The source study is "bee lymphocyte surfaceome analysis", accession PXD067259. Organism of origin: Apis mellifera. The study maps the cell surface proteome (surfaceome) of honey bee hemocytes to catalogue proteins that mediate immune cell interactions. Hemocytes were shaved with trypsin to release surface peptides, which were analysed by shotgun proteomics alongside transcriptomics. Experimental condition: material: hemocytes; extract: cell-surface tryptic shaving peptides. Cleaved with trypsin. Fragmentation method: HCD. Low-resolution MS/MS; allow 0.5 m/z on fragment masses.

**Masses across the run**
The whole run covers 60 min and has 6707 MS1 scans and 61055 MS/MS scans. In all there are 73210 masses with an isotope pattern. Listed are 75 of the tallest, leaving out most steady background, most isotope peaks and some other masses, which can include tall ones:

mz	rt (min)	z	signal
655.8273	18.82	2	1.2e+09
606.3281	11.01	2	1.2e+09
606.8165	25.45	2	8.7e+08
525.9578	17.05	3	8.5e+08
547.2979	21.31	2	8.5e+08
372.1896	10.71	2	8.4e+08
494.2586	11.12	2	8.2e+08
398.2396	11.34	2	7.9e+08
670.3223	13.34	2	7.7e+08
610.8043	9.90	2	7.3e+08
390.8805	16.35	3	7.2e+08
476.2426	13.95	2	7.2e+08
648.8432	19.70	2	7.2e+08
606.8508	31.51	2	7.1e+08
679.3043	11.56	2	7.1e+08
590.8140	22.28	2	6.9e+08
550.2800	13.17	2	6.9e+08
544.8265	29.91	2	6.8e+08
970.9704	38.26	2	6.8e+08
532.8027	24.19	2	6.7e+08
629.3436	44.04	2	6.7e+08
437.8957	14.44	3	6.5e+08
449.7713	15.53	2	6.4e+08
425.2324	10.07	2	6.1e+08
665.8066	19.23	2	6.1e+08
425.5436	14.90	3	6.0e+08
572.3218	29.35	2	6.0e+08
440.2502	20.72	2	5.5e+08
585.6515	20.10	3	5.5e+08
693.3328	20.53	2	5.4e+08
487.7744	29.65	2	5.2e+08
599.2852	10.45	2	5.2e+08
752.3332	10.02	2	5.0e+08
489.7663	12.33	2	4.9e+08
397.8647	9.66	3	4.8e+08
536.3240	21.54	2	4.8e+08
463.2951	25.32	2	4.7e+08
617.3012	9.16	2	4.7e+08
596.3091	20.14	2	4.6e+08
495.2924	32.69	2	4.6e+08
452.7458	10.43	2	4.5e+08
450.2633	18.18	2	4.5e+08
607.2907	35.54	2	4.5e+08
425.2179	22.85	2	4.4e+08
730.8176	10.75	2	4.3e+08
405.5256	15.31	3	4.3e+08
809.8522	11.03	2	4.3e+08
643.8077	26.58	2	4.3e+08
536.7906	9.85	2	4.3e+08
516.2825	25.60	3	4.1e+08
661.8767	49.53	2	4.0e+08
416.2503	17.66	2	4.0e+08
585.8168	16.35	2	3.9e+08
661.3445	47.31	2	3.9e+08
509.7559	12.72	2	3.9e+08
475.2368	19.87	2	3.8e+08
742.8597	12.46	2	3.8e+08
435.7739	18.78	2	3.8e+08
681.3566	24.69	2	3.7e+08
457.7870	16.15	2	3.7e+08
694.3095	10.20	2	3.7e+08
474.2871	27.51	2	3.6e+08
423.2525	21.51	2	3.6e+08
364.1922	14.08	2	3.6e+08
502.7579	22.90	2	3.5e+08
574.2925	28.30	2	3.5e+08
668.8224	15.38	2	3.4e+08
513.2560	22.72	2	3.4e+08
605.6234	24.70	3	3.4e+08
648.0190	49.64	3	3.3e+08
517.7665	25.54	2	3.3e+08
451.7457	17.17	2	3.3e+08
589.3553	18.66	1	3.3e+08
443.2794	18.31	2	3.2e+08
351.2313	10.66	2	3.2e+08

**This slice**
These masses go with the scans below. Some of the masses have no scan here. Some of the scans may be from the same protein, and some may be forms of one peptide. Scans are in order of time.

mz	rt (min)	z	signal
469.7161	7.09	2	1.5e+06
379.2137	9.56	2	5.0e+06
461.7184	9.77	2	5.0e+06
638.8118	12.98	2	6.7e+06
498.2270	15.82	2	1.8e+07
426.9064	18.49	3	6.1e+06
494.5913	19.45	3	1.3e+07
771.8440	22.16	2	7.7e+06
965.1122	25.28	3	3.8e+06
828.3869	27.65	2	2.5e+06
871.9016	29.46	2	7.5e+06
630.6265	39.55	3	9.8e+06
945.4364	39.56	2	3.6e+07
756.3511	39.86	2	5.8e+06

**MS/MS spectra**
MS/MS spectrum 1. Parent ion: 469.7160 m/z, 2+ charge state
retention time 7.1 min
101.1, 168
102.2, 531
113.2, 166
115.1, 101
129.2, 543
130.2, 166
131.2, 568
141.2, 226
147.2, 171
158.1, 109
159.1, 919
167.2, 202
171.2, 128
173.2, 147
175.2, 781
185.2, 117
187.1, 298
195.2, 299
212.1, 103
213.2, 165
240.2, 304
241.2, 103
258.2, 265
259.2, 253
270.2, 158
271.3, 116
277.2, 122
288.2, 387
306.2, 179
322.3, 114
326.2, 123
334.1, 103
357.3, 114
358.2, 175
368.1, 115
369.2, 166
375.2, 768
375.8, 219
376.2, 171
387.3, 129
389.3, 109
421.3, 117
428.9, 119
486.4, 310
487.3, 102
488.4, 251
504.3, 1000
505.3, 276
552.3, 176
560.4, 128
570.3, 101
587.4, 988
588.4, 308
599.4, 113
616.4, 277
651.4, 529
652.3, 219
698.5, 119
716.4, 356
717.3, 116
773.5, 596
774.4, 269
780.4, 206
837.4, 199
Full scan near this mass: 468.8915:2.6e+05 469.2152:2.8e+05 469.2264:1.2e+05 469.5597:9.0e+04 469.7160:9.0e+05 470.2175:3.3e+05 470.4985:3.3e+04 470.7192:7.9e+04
Possible peptides:
1. TGEM(+15.99)ESIR - secure, 99%
Protein: Membrane-associated progesterone receptor component 1 (413164, A0A7M7R8M4)
What each peak is:
* 175.2 = y1
* 375.2 = y3
* 504.3 = y4
* 651.4 = y5
* 780.4 = y6
* 837.4 = y7
* 159.1 = b2
* 158.1 = y1-17
* 357.3 = y3-18
* 141.2 = b2-18
* 270.2 = b3-18
* 131.2 = a2
* 288.2 = b3 or y2
* 505.3 = y4+i
* 652.3 = y5+i

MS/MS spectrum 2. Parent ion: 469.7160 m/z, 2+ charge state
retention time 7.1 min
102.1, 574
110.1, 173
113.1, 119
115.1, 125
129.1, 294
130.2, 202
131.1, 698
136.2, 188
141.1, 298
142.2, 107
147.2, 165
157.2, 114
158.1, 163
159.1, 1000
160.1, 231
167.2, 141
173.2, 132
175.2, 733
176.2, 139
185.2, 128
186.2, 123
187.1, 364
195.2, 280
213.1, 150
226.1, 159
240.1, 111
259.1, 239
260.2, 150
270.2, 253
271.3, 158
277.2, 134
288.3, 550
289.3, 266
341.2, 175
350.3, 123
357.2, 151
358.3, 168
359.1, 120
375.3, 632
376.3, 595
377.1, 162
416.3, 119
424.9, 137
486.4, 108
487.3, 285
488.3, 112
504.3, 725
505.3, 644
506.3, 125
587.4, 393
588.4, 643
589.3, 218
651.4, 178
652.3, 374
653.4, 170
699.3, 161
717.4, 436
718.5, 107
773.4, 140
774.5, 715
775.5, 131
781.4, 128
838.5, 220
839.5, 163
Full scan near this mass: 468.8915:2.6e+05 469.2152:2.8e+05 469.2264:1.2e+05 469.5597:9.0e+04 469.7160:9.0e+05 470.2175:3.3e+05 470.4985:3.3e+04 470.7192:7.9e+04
The same precursor as scan 1 and at about the same time. Recurring here: scan 1's b2, y1, y3, y4 and y5.
Possible peptides:
1. TGEM(+15.99)ESIR - secure, 99%
Protein: Membrane-associated progesterone receptor component 1 (413164, A0A7M7R8M4)
What each peak is:
* 175.2 = y1
* 288.3 = y2
* 375.3 = y3
* 504.3 = y4
* 651.4 = y5
* 159.1 = b2
* 157.2 = y1-18
* 158.1 = y1-17
* 358.3 = y3-17
* 487.3 = y4-17
* 141.1 = b2-18
* 270.2 = b3-18
* 131.1 = a2
* 488.3 = y4-17+i

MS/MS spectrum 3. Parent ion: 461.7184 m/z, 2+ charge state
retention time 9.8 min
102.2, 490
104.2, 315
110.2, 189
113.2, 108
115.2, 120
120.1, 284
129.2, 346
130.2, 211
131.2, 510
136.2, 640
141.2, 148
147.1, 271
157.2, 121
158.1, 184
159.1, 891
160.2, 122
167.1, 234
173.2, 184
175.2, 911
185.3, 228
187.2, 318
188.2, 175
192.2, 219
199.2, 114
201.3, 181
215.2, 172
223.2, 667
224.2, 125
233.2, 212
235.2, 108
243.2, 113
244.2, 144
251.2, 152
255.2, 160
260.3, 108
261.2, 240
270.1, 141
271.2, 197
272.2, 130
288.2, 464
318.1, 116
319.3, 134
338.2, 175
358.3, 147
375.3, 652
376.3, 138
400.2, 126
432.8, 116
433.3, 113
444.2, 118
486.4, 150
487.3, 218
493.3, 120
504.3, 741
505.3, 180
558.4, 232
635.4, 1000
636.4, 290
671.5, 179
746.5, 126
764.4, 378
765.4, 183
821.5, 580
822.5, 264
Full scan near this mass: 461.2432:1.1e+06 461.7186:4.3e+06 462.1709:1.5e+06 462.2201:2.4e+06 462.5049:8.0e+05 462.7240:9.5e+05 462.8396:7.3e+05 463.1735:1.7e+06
Relative to scan 1, the neutral mass is about 16.00 Da lighter. Shared peaks include scan 1's b2, y1, y3 and y4. Shifted by that mass: that scan's y5 to 635.4, y6 to 764.4, y7 to 821.5.
Possible peptides:
1. TGEMESIR - secure, 99%
Protein: Membrane-associated progesterone receptor component 1 (413164, A0A7M7R8M4)
What each peak is:
* 175.2 = y1
* 375.3 = y3
* 504.3 = y4
* 635.4 = y5
* 764.4 = y6
* 821.5 = y7
* 159.1 = b2
* 157.2 = y1-18
* 158.1 = y1-17
* 271.2 = y2-17
* 358.3 = y3-17
* 486.4 = y4-18
* 487.3 = y4-17
* 141.2 = b2-18
* 131.2 = a2
* 260.3 = a3
* 288.2 = y2 or b3
* 104.2 = Imm-M
* 376.3 = y3+i
* 505.3 = y4+i
* 636.4 = y5+i
* 765.4 = y6+i
* 822.5 = y7+i

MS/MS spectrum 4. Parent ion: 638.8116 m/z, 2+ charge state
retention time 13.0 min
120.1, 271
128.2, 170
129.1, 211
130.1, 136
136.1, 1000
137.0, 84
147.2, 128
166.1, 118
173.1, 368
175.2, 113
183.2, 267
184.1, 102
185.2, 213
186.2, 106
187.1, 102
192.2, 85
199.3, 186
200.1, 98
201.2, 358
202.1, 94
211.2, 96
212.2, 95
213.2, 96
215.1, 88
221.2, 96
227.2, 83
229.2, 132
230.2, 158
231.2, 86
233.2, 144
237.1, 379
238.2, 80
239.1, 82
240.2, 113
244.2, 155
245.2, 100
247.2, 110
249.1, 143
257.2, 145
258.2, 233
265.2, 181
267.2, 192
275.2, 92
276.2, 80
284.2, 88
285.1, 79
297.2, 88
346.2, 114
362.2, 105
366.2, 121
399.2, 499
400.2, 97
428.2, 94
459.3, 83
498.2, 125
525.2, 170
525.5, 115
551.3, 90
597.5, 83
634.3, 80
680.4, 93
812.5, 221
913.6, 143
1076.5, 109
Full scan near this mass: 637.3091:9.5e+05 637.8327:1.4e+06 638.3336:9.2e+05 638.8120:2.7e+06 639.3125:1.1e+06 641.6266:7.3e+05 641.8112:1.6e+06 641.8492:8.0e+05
Possible peptides: no reliable match

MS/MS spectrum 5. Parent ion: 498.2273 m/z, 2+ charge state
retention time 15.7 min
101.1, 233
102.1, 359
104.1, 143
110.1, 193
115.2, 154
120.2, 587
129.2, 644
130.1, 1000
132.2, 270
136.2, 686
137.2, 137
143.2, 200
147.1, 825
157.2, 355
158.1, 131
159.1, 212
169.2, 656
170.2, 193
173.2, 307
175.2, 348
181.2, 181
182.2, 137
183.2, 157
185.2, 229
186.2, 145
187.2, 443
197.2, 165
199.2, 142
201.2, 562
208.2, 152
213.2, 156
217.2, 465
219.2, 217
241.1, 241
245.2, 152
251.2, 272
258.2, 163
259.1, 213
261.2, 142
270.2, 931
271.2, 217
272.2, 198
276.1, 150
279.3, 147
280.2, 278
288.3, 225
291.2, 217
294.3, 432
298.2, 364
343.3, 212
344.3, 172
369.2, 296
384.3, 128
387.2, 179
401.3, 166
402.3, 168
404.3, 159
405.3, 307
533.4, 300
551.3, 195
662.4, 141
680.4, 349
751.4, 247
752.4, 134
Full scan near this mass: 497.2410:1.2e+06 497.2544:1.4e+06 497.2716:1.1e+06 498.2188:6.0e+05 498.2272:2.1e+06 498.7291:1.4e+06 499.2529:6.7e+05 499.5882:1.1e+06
Possible peptides:
1. EWEEQFK - probable, 95%
Protein: Membrane-associated progesterone receptor component 1 (413164, A0A7M7R8M4)
What each peak is:
* 147.1 = y1
* 294.3 = y2
* 551.3 = y4
* 680.4 = y5
* 129.2 = y1-18
* 404.3 = y3-18
* 533.4 = y4-18
* 662.4 = y5-18
* 298.2 = b2-18
* 102.1 = a1
* 288.3 = a2
* 276.1 = y2-18 or y4^2
* 120.2 = Imm-F
* 159.1 = Imm-W

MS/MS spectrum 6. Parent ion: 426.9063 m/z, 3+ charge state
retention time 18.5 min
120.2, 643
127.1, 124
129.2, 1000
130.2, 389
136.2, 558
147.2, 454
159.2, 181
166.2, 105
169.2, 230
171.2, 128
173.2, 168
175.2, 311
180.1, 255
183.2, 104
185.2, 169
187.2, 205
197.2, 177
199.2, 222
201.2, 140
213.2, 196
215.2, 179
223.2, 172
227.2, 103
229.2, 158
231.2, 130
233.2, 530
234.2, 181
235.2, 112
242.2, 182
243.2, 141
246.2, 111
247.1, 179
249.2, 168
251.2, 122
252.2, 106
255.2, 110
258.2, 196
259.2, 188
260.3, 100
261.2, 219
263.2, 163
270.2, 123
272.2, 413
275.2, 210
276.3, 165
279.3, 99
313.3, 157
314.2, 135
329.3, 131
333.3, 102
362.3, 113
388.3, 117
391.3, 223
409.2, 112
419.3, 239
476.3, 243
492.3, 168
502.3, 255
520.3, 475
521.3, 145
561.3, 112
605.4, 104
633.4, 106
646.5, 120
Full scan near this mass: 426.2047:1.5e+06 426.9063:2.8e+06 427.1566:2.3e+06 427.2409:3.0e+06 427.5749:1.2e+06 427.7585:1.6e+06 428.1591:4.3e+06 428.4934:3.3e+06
Possible peptides:
1. RDFTLEELKK - secure, 99%
Protein: Membrane-associated progesterone receptor component 1 (413164, A0A7M7R8M4)
What each peak is:
* 147.2 = y1
* 275.2 = y2
* 388.3 = y3
* 646.5 = y5
* 272.2 = b2
* 419.3 = b3
* 520.3 = b4
* 633.4 = b5
* 258.2 = y2-17
* 502.3 = b4-18
* 391.3 = a3
* 129.2 = a1 or y1-18
* 120.2 = Imm-F
* 521.3 = b4+i

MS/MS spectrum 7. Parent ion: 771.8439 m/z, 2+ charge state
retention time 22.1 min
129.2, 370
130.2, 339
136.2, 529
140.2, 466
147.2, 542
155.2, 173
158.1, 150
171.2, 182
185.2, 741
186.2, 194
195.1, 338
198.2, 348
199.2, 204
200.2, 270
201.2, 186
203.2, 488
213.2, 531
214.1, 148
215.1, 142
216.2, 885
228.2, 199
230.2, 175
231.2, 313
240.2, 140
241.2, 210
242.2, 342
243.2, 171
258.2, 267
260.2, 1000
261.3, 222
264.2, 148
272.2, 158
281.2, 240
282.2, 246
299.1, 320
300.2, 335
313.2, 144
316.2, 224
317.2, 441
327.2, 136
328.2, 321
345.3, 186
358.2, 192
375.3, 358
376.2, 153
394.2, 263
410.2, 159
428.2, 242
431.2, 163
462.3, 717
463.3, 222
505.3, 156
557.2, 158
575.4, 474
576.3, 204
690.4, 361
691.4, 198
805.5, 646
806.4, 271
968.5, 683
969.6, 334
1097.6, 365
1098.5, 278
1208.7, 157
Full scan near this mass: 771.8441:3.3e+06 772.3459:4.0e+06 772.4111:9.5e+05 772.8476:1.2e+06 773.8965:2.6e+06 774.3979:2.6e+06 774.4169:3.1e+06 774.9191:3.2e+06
Possible peptides:
1. ETSQEYDDLSDLK - secure, 99%
Protein: Membrane-associated progesterone receptor component 1 (413164, A0A7M7R8M4)
What each peak is:
* 147.2 = y1
* 260.2 = y2
* 375.3 = y3
* 462.3 = y4
* 690.4 = y6
* 805.5 = y7
* 968.5 = y8
* 1097.6 = y9
* 231.2 = b2
* 129.2 = y1-18
* 242.2 = y2-18
* 358.2 = y3-17
* 213.2 = b2-18
* 300.2 = b3-18
* 428.2 = b4-18
* 557.2 = b5-18
* 203.2 = a2
* 575.4 = y5 or b5
* 136.2 = Imm-Y
* 463.3 = y4+i
* 691.4 = y6+i
* 806.4 = y7+i
* 969.6 = y8+i
* 1098.5 = y9+i

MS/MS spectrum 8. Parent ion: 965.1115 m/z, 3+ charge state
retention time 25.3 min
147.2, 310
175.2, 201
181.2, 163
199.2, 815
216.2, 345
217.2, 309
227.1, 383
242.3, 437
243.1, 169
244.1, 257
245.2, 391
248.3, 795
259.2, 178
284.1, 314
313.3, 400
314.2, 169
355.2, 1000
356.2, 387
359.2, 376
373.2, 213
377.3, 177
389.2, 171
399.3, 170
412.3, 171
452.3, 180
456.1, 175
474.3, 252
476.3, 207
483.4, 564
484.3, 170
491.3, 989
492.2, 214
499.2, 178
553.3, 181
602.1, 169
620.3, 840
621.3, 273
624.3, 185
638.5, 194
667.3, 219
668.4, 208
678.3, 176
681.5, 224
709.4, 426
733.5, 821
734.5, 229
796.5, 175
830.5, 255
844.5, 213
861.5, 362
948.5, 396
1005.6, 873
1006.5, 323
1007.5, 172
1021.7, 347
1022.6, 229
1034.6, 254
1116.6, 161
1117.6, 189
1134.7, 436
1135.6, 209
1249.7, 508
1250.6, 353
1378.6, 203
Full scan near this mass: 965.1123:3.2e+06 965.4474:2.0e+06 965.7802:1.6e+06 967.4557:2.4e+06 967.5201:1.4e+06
Possible peptides:
1. LLKPGEAPTNYSDEEDEGSQLENETK - secure, 99%
Protein: Membrane-associated progesterone receptor component 1 (413164, A0A7M7R8M4)
What each peak is:
* 147.2 = y1
* 248.3 = y2
* 377.3 = y3
* 491.3 = y4
* 620.3 = y5
* 733.5 = y6
* 861.5 = y7
* 948.5 = y8
* 1005.6 = y9
* 1134.7 = y10
* 1249.7 = y11
* 1378.6 = y12
* 227.1 = b2
* 452.3 = b4
* 638.5 = b6
* 709.4 = b7
* 1021.7 = b10
* 474.3 = y4-17
* 844.5 = y7-17
* 1116.6 = y10-18
* 1117.6 = y10-17
* 199.2 = a2
* 681.5 = a7
* 355.2 = b7^2 or b3
* 492.2 = y4+i
* 621.3 = y5+i
* 734.5 = y6+i
* 1006.5 = y9+i
* 1022.6 = b10+i
* 1135.6 = y10+i
* 1250.6 = y11+i

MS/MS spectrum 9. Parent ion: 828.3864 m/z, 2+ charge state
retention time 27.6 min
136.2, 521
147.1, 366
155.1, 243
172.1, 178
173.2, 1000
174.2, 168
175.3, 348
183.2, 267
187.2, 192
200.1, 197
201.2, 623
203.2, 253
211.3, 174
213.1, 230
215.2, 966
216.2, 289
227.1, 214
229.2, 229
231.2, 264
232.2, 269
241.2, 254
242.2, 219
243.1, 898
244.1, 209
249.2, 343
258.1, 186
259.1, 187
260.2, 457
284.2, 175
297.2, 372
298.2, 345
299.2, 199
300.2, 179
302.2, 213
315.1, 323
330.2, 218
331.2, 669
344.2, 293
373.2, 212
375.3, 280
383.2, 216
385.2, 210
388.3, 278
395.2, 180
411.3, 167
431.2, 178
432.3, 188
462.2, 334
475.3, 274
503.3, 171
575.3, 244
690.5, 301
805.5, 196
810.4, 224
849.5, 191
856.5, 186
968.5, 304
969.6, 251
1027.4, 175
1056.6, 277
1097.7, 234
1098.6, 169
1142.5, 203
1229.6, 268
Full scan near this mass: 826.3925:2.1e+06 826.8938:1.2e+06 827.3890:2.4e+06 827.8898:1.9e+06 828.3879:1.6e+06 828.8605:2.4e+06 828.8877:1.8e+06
Against scan 7, the neutral mass is about 113.09 Da heavier. Recurring here: that scan's y1, y2, y3, y4, y6, y7, y8 and y9. Moved by the same mass: scan 7's b2 to 344.2 (b3 here).
Possible peptides:
1. LETSQEYDDLSDLK - secure, 99%
Protein: Membrane-associated progesterone receptor component 1 (413164, A0A7M7R8M4)
What each peak is:
* 147.1 = y1
* 260.2 = y2
* 375.3 = y3
* 462.2 = y4
* 575.3 = y5
* 690.5 = y6
* 805.5 = y7
* 968.5 = y8
* 1097.7 = y9
* 243.1 = b2
* 344.2 = b3
* 431.2 = b4
* 215.2 = a2
* 136.2 = Imm-Y
* 1098.6 = y9+i

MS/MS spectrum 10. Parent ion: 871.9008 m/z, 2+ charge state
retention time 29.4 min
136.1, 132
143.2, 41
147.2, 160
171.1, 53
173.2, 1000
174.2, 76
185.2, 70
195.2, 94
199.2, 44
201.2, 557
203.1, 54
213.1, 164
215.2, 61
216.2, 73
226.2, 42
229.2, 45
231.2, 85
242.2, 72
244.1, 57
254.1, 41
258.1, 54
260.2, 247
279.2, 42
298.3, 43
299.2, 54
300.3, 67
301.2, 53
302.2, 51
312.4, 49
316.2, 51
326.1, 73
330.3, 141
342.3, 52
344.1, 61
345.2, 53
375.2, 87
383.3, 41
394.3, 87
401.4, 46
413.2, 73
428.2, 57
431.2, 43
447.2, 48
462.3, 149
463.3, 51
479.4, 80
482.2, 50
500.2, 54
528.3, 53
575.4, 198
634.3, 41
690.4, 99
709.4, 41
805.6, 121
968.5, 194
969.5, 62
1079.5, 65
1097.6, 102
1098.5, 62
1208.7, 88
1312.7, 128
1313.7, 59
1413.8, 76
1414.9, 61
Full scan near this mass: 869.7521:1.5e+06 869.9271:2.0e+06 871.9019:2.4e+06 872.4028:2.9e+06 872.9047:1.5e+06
Compared with scan 9, the neutral mass is about 87.03 Da heavier. Shared peaks include scan 9's y2, y3, y4, y5, y6, y7, y8 and y9. Shifted by that mass: scan 9's b2 to 330.3 (b3 here), b3 to 431.2 (b4 here).
Possible peptides:
1. SLETSQEYDDLSDLK - secure, 99%
Protein: Membrane-associated progesterone receptor component 1 (413164, A0A7M7R8M4)
What each peak is:
* 147.2 = y1
* 260.2 = y2
* 375.2 = y3
* 462.3 = y4
* 575.4 = y5
* 690.4 = y6
* 805.6 = y7
* 968.5 = y8
* 1097.6 = y9
* 1312.7 = y11
* 1413.8 = y12
* 201.2 = b2
* 330.3 = b3
* 431.2 = b4
* 242.2 = y2-18
* 394.3 = y7-18^2
* 1079.5 = y9-18
* 1208.7 = y10-17
* 413.2 = b4-18
* 173.2 = a2
* 136.1 = Imm-Y
* 463.3 = y4+i
* 969.5 = y8+i
* 1098.5 = y9+i
* 1313.7 = y11+i
* 1414.9 = y12+i

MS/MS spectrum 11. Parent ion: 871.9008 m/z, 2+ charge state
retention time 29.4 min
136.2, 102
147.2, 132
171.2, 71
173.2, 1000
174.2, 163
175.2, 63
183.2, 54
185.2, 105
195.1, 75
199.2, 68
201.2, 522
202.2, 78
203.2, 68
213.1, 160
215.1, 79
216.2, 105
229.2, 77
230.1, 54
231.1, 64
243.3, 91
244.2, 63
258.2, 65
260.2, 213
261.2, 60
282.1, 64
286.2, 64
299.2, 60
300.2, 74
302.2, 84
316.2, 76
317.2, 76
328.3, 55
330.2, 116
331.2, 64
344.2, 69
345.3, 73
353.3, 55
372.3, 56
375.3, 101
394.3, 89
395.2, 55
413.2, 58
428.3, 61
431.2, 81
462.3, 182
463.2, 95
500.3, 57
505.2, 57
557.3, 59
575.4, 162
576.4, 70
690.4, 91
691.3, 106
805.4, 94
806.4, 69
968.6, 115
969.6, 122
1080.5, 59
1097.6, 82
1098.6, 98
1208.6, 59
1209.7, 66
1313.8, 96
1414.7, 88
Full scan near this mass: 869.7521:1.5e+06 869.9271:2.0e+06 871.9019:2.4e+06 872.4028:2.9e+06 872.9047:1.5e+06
Same precursor as scan 10 and at about the same time. The peaks in common include that scan's y2, y3, y4, y5, y6, y7, y8 and y9.
Possible peptides:
1. SLETSQEYDDLSDLK - secure, 99%
Protein: Membrane-associated progesterone receptor component 1 (413164, A0A7M7R8M4)
What each peak is:
* 147.2 = y1
* 260.2 = y2
* 375.3 = y3
* 462.3 = y4
* 575.4 = y5
* 690.4 = y6
* 805.4 = y7
* 968.6 = y8
* 1097.6 = y9
* 201.2 = b2
* 330.2 = b3
* 431.2 = b4
* 243.3 = y2-17
* 557.3 = y5-18
* 394.3 = y7-18^2
* 1080.5 = y9-17
* 1208.6 = y10-17
* 183.2 = b2-18
* 413.2 = b4-18
* 500.3 = b5-18
* 173.2 = a2
* 302.2 = a3
* 136.2 = Imm-Y
* 576.4 = y5+i

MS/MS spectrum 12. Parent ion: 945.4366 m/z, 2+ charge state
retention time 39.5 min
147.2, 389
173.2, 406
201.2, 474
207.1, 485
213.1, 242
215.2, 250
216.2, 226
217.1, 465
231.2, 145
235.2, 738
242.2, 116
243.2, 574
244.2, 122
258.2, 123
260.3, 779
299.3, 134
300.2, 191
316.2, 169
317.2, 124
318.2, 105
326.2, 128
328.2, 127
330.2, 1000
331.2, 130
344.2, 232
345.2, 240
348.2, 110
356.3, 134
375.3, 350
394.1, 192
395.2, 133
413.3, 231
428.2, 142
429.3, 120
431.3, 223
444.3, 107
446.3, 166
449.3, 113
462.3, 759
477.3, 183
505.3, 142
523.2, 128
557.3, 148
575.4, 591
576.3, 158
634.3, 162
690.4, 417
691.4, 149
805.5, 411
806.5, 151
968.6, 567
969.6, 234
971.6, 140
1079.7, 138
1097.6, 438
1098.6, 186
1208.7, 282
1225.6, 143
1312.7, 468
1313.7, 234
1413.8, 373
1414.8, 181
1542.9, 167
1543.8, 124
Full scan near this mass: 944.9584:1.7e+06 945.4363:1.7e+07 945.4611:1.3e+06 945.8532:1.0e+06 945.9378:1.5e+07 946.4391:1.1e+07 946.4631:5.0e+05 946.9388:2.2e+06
Against scan 10, the neutral mass is about 147.07 Da heavier. Shared peaks include that scan's y4, y5, y6, y7, y8, y9, y11 and y12. Shifted by that mass: scan 10's b2 to 348.2 (b3 here), b3 to 477.3 (b4 here).
Possible peptides:
1. FSLETSQEYDDLSDLK - secure, 99%
Protein: Membrane-associated progesterone receptor component 1 (413164, A0A7M7R8M4)
What each peak is:
* 147.2 = y1
* 260.3 = y2
* 375.3 = y3
* 462.3 = y4
* 575.4 = y5
* 690.4 = y6
* 805.5 = y7
* 968.6 = y8
* 1097.6 = y9
* 1225.6 = y10
* 1312.7 = y11
* 1413.8 = y12
* 1542.9 = y13
* 235.2 = b2
* 348.2 = b3
* 477.3 = b4
* 242.2 = y2-18
* 444.3 = y4-18
* 557.3 = y5-18
* 1079.7 = y9-18
* 1208.7 = y10-17
* 217.1 = b2-18
* 330.2 = b3-18
* 207.1 = a2
* 449.3 = a4
* 576.3 = y5+i
* 691.4 = y6+i
* 806.5 = y7+i
* 969.6 = y8+i
* 1098.6 = y9+i
* 1313.7 = y11+i
* 1414.8 = y12+i
* 1543.8 = y13+i

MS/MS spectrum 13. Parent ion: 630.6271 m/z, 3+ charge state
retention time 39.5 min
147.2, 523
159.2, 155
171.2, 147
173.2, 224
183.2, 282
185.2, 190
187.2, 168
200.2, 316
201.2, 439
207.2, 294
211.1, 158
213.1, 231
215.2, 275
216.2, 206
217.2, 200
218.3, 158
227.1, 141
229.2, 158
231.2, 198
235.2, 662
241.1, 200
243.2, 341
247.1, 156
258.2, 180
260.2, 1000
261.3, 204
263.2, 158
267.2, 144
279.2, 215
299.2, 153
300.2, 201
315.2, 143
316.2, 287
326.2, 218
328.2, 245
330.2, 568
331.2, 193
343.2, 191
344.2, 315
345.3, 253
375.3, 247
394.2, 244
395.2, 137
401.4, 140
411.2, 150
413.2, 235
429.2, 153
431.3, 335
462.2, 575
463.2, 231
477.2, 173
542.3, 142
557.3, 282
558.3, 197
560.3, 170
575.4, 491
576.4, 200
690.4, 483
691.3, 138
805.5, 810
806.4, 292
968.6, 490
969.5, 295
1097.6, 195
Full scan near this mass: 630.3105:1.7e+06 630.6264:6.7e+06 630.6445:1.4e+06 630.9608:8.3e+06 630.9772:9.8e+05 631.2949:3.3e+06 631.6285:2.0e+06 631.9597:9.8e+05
Same neutral mass as scan 12, at another charge and at about the same time. Recurring here: that scan's y2, y3, y4, y5, y6, y7, y8 and y9.
Possible peptides:
1. FSLETSQEYDDLSDLK - secure, 99%
Protein: Membrane-associated progesterone receptor component 1 (413164, A0A7M7R8M4)
What each peak is:
* 147.2 = y1
* 260.2 = y2
* 375.3 = y3
* 462.2 = y4
* 575.4 = y5
* 690.4 = y6
* 805.5 = y7
* 968.6 = y8
* 1097.6 = y9
* 235.2 = b2
* 477.2 = b4
* 330.2 = b3-18
* 560.3 = b5-18
* 207.2 = a2
* 463.2 = y4+i
* 576.4 = y5+i
* 691.3 = y6+i
* 806.4 = y7+i
* 969.5 = y8+i

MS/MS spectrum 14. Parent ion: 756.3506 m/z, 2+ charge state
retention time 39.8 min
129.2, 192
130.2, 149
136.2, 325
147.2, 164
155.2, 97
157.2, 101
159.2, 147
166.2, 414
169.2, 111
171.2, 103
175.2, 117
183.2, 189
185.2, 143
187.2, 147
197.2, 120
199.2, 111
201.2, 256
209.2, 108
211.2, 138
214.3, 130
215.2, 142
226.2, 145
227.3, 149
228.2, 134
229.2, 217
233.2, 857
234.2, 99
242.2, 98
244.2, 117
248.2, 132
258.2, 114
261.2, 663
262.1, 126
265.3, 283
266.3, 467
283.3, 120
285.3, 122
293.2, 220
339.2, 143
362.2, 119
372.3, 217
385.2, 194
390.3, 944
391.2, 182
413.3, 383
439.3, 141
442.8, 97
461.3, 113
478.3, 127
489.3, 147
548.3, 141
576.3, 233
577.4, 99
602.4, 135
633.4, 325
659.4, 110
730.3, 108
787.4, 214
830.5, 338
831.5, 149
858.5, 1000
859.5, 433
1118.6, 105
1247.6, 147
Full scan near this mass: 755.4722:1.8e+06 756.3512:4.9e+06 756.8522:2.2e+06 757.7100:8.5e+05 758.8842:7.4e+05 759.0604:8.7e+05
Possible peptides:
1. GAHFYGPGAPYEVF - secure, 99%
Protein: Membrane-associated progesterone receptor component 1 (413164, A0A7M7R8M4)
What each peak is:
* 166.2 = y1
* 265.3 = y2
* 129.2 = b2
* 266.3 = b3
* 413.3 = b4
* 576.3 = b5
* 633.4 = b6
* 730.3 = b7
* 787.4 = b8
* 858.5 = b9
* 1118.6 = b11
* 1247.6 = b12
* 248.2 = b3-18
* 548.3 = a5
* 385.2 = a4 or b8-18^2
* 136.2 = Imm-Y
* 577.4 = b5+i
* 859.5 = b9+i

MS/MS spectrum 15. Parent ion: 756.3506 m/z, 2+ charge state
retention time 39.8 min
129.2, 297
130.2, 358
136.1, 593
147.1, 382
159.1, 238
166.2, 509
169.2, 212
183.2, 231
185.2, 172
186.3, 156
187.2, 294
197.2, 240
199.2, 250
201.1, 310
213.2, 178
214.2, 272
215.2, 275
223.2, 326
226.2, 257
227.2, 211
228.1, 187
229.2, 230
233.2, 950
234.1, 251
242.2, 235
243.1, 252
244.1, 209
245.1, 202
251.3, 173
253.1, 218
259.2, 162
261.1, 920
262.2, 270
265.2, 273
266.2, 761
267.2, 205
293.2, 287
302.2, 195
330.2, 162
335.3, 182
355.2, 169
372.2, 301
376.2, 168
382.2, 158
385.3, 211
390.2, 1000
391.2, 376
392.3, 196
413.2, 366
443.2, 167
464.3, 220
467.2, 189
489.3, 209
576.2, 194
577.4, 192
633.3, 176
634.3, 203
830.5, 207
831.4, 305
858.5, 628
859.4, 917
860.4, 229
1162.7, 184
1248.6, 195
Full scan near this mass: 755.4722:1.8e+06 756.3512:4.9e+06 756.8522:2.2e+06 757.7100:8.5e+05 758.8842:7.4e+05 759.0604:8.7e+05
The same precursor as scan 14 and at about the same time. Shared peaks include scan 14's b2, b3, b4, b5, b6, b9, y1 and y2.
Possible peptides:
1. GAHFYGPGAPYEVF - secure, 99%
Protein: Membrane-associated progesterone receptor component 1 (413164, A0A7M7R8M4)
What each peak is:
* 166.2 = y1
* 265.2 = y2
* 129.2 = b2
* 266.2 = b3
* 413.2 = b4
* 576.2 = b5
* 633.3 = b6
* 858.5 = b9
* 376.2 = y3-18
* 385.3 = a4
* 830.5 = a9
* 136.1 = Imm-Y

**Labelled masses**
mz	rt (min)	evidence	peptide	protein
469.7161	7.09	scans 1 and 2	TGEM(+15.99)ESIR	Membrane-associated progesterone receptor component 1 (A0A7M7R8M4)
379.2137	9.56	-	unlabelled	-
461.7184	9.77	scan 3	TGEMESIR	Membrane-associated progesterone receptor component 1 (A0A7M7R8M4)
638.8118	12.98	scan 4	unlabelled	-
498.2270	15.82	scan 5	EWEEQFK	Membrane-associated progesterone receptor component 1 (A0A7M7R8M4)
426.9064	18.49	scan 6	RDFTLEELKK	Membrane-associated progesterone receptor component 1 (A0A7M7R8M4)
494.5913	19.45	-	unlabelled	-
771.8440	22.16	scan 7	ETSQEYDDLSDLK	Membrane-associated progesterone receptor component 1 (A0A7M7R8M4)
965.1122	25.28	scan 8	LLKPGEAPTNYSDEEDEGSQLENETK	Membrane-associated progesterone receptor component 1 (A0A7M7R8M4)
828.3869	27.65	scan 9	LETSQEYDDLSDLK	Membrane-associated progesterone receptor component 1 (A0A7M7R8M4)
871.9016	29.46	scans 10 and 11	SLETSQEYDDLSDLK	Membrane-associated progesterone receptor component 1 (A0A7M7R8M4)
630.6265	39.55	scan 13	FSLETSQEYDDLSDLK	Membrane-associated progesterone receptor component 1 (A0A7M7R8M4)
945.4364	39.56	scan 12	FSLETSQEYDDLSDLK	Membrane-associated progesterone receptor component 1 (A0A7M7R8M4)
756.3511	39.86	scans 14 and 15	GAHFYGPGAPYEVF	Membrane-associated progesterone receptor component 1 (A0A7M7R8M4)

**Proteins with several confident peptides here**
- Scans 1, 2, 3, 5, 6, 7, 8, 9, 10, 11, 12, 13, 14 and 15: 9 peptides of Membrane-associated progesterone receptor component 1 (413164, A0A7M7R8M4). These scans cover residues 72-81, 105-118, 130-160 and 169-194 of its 198 residues.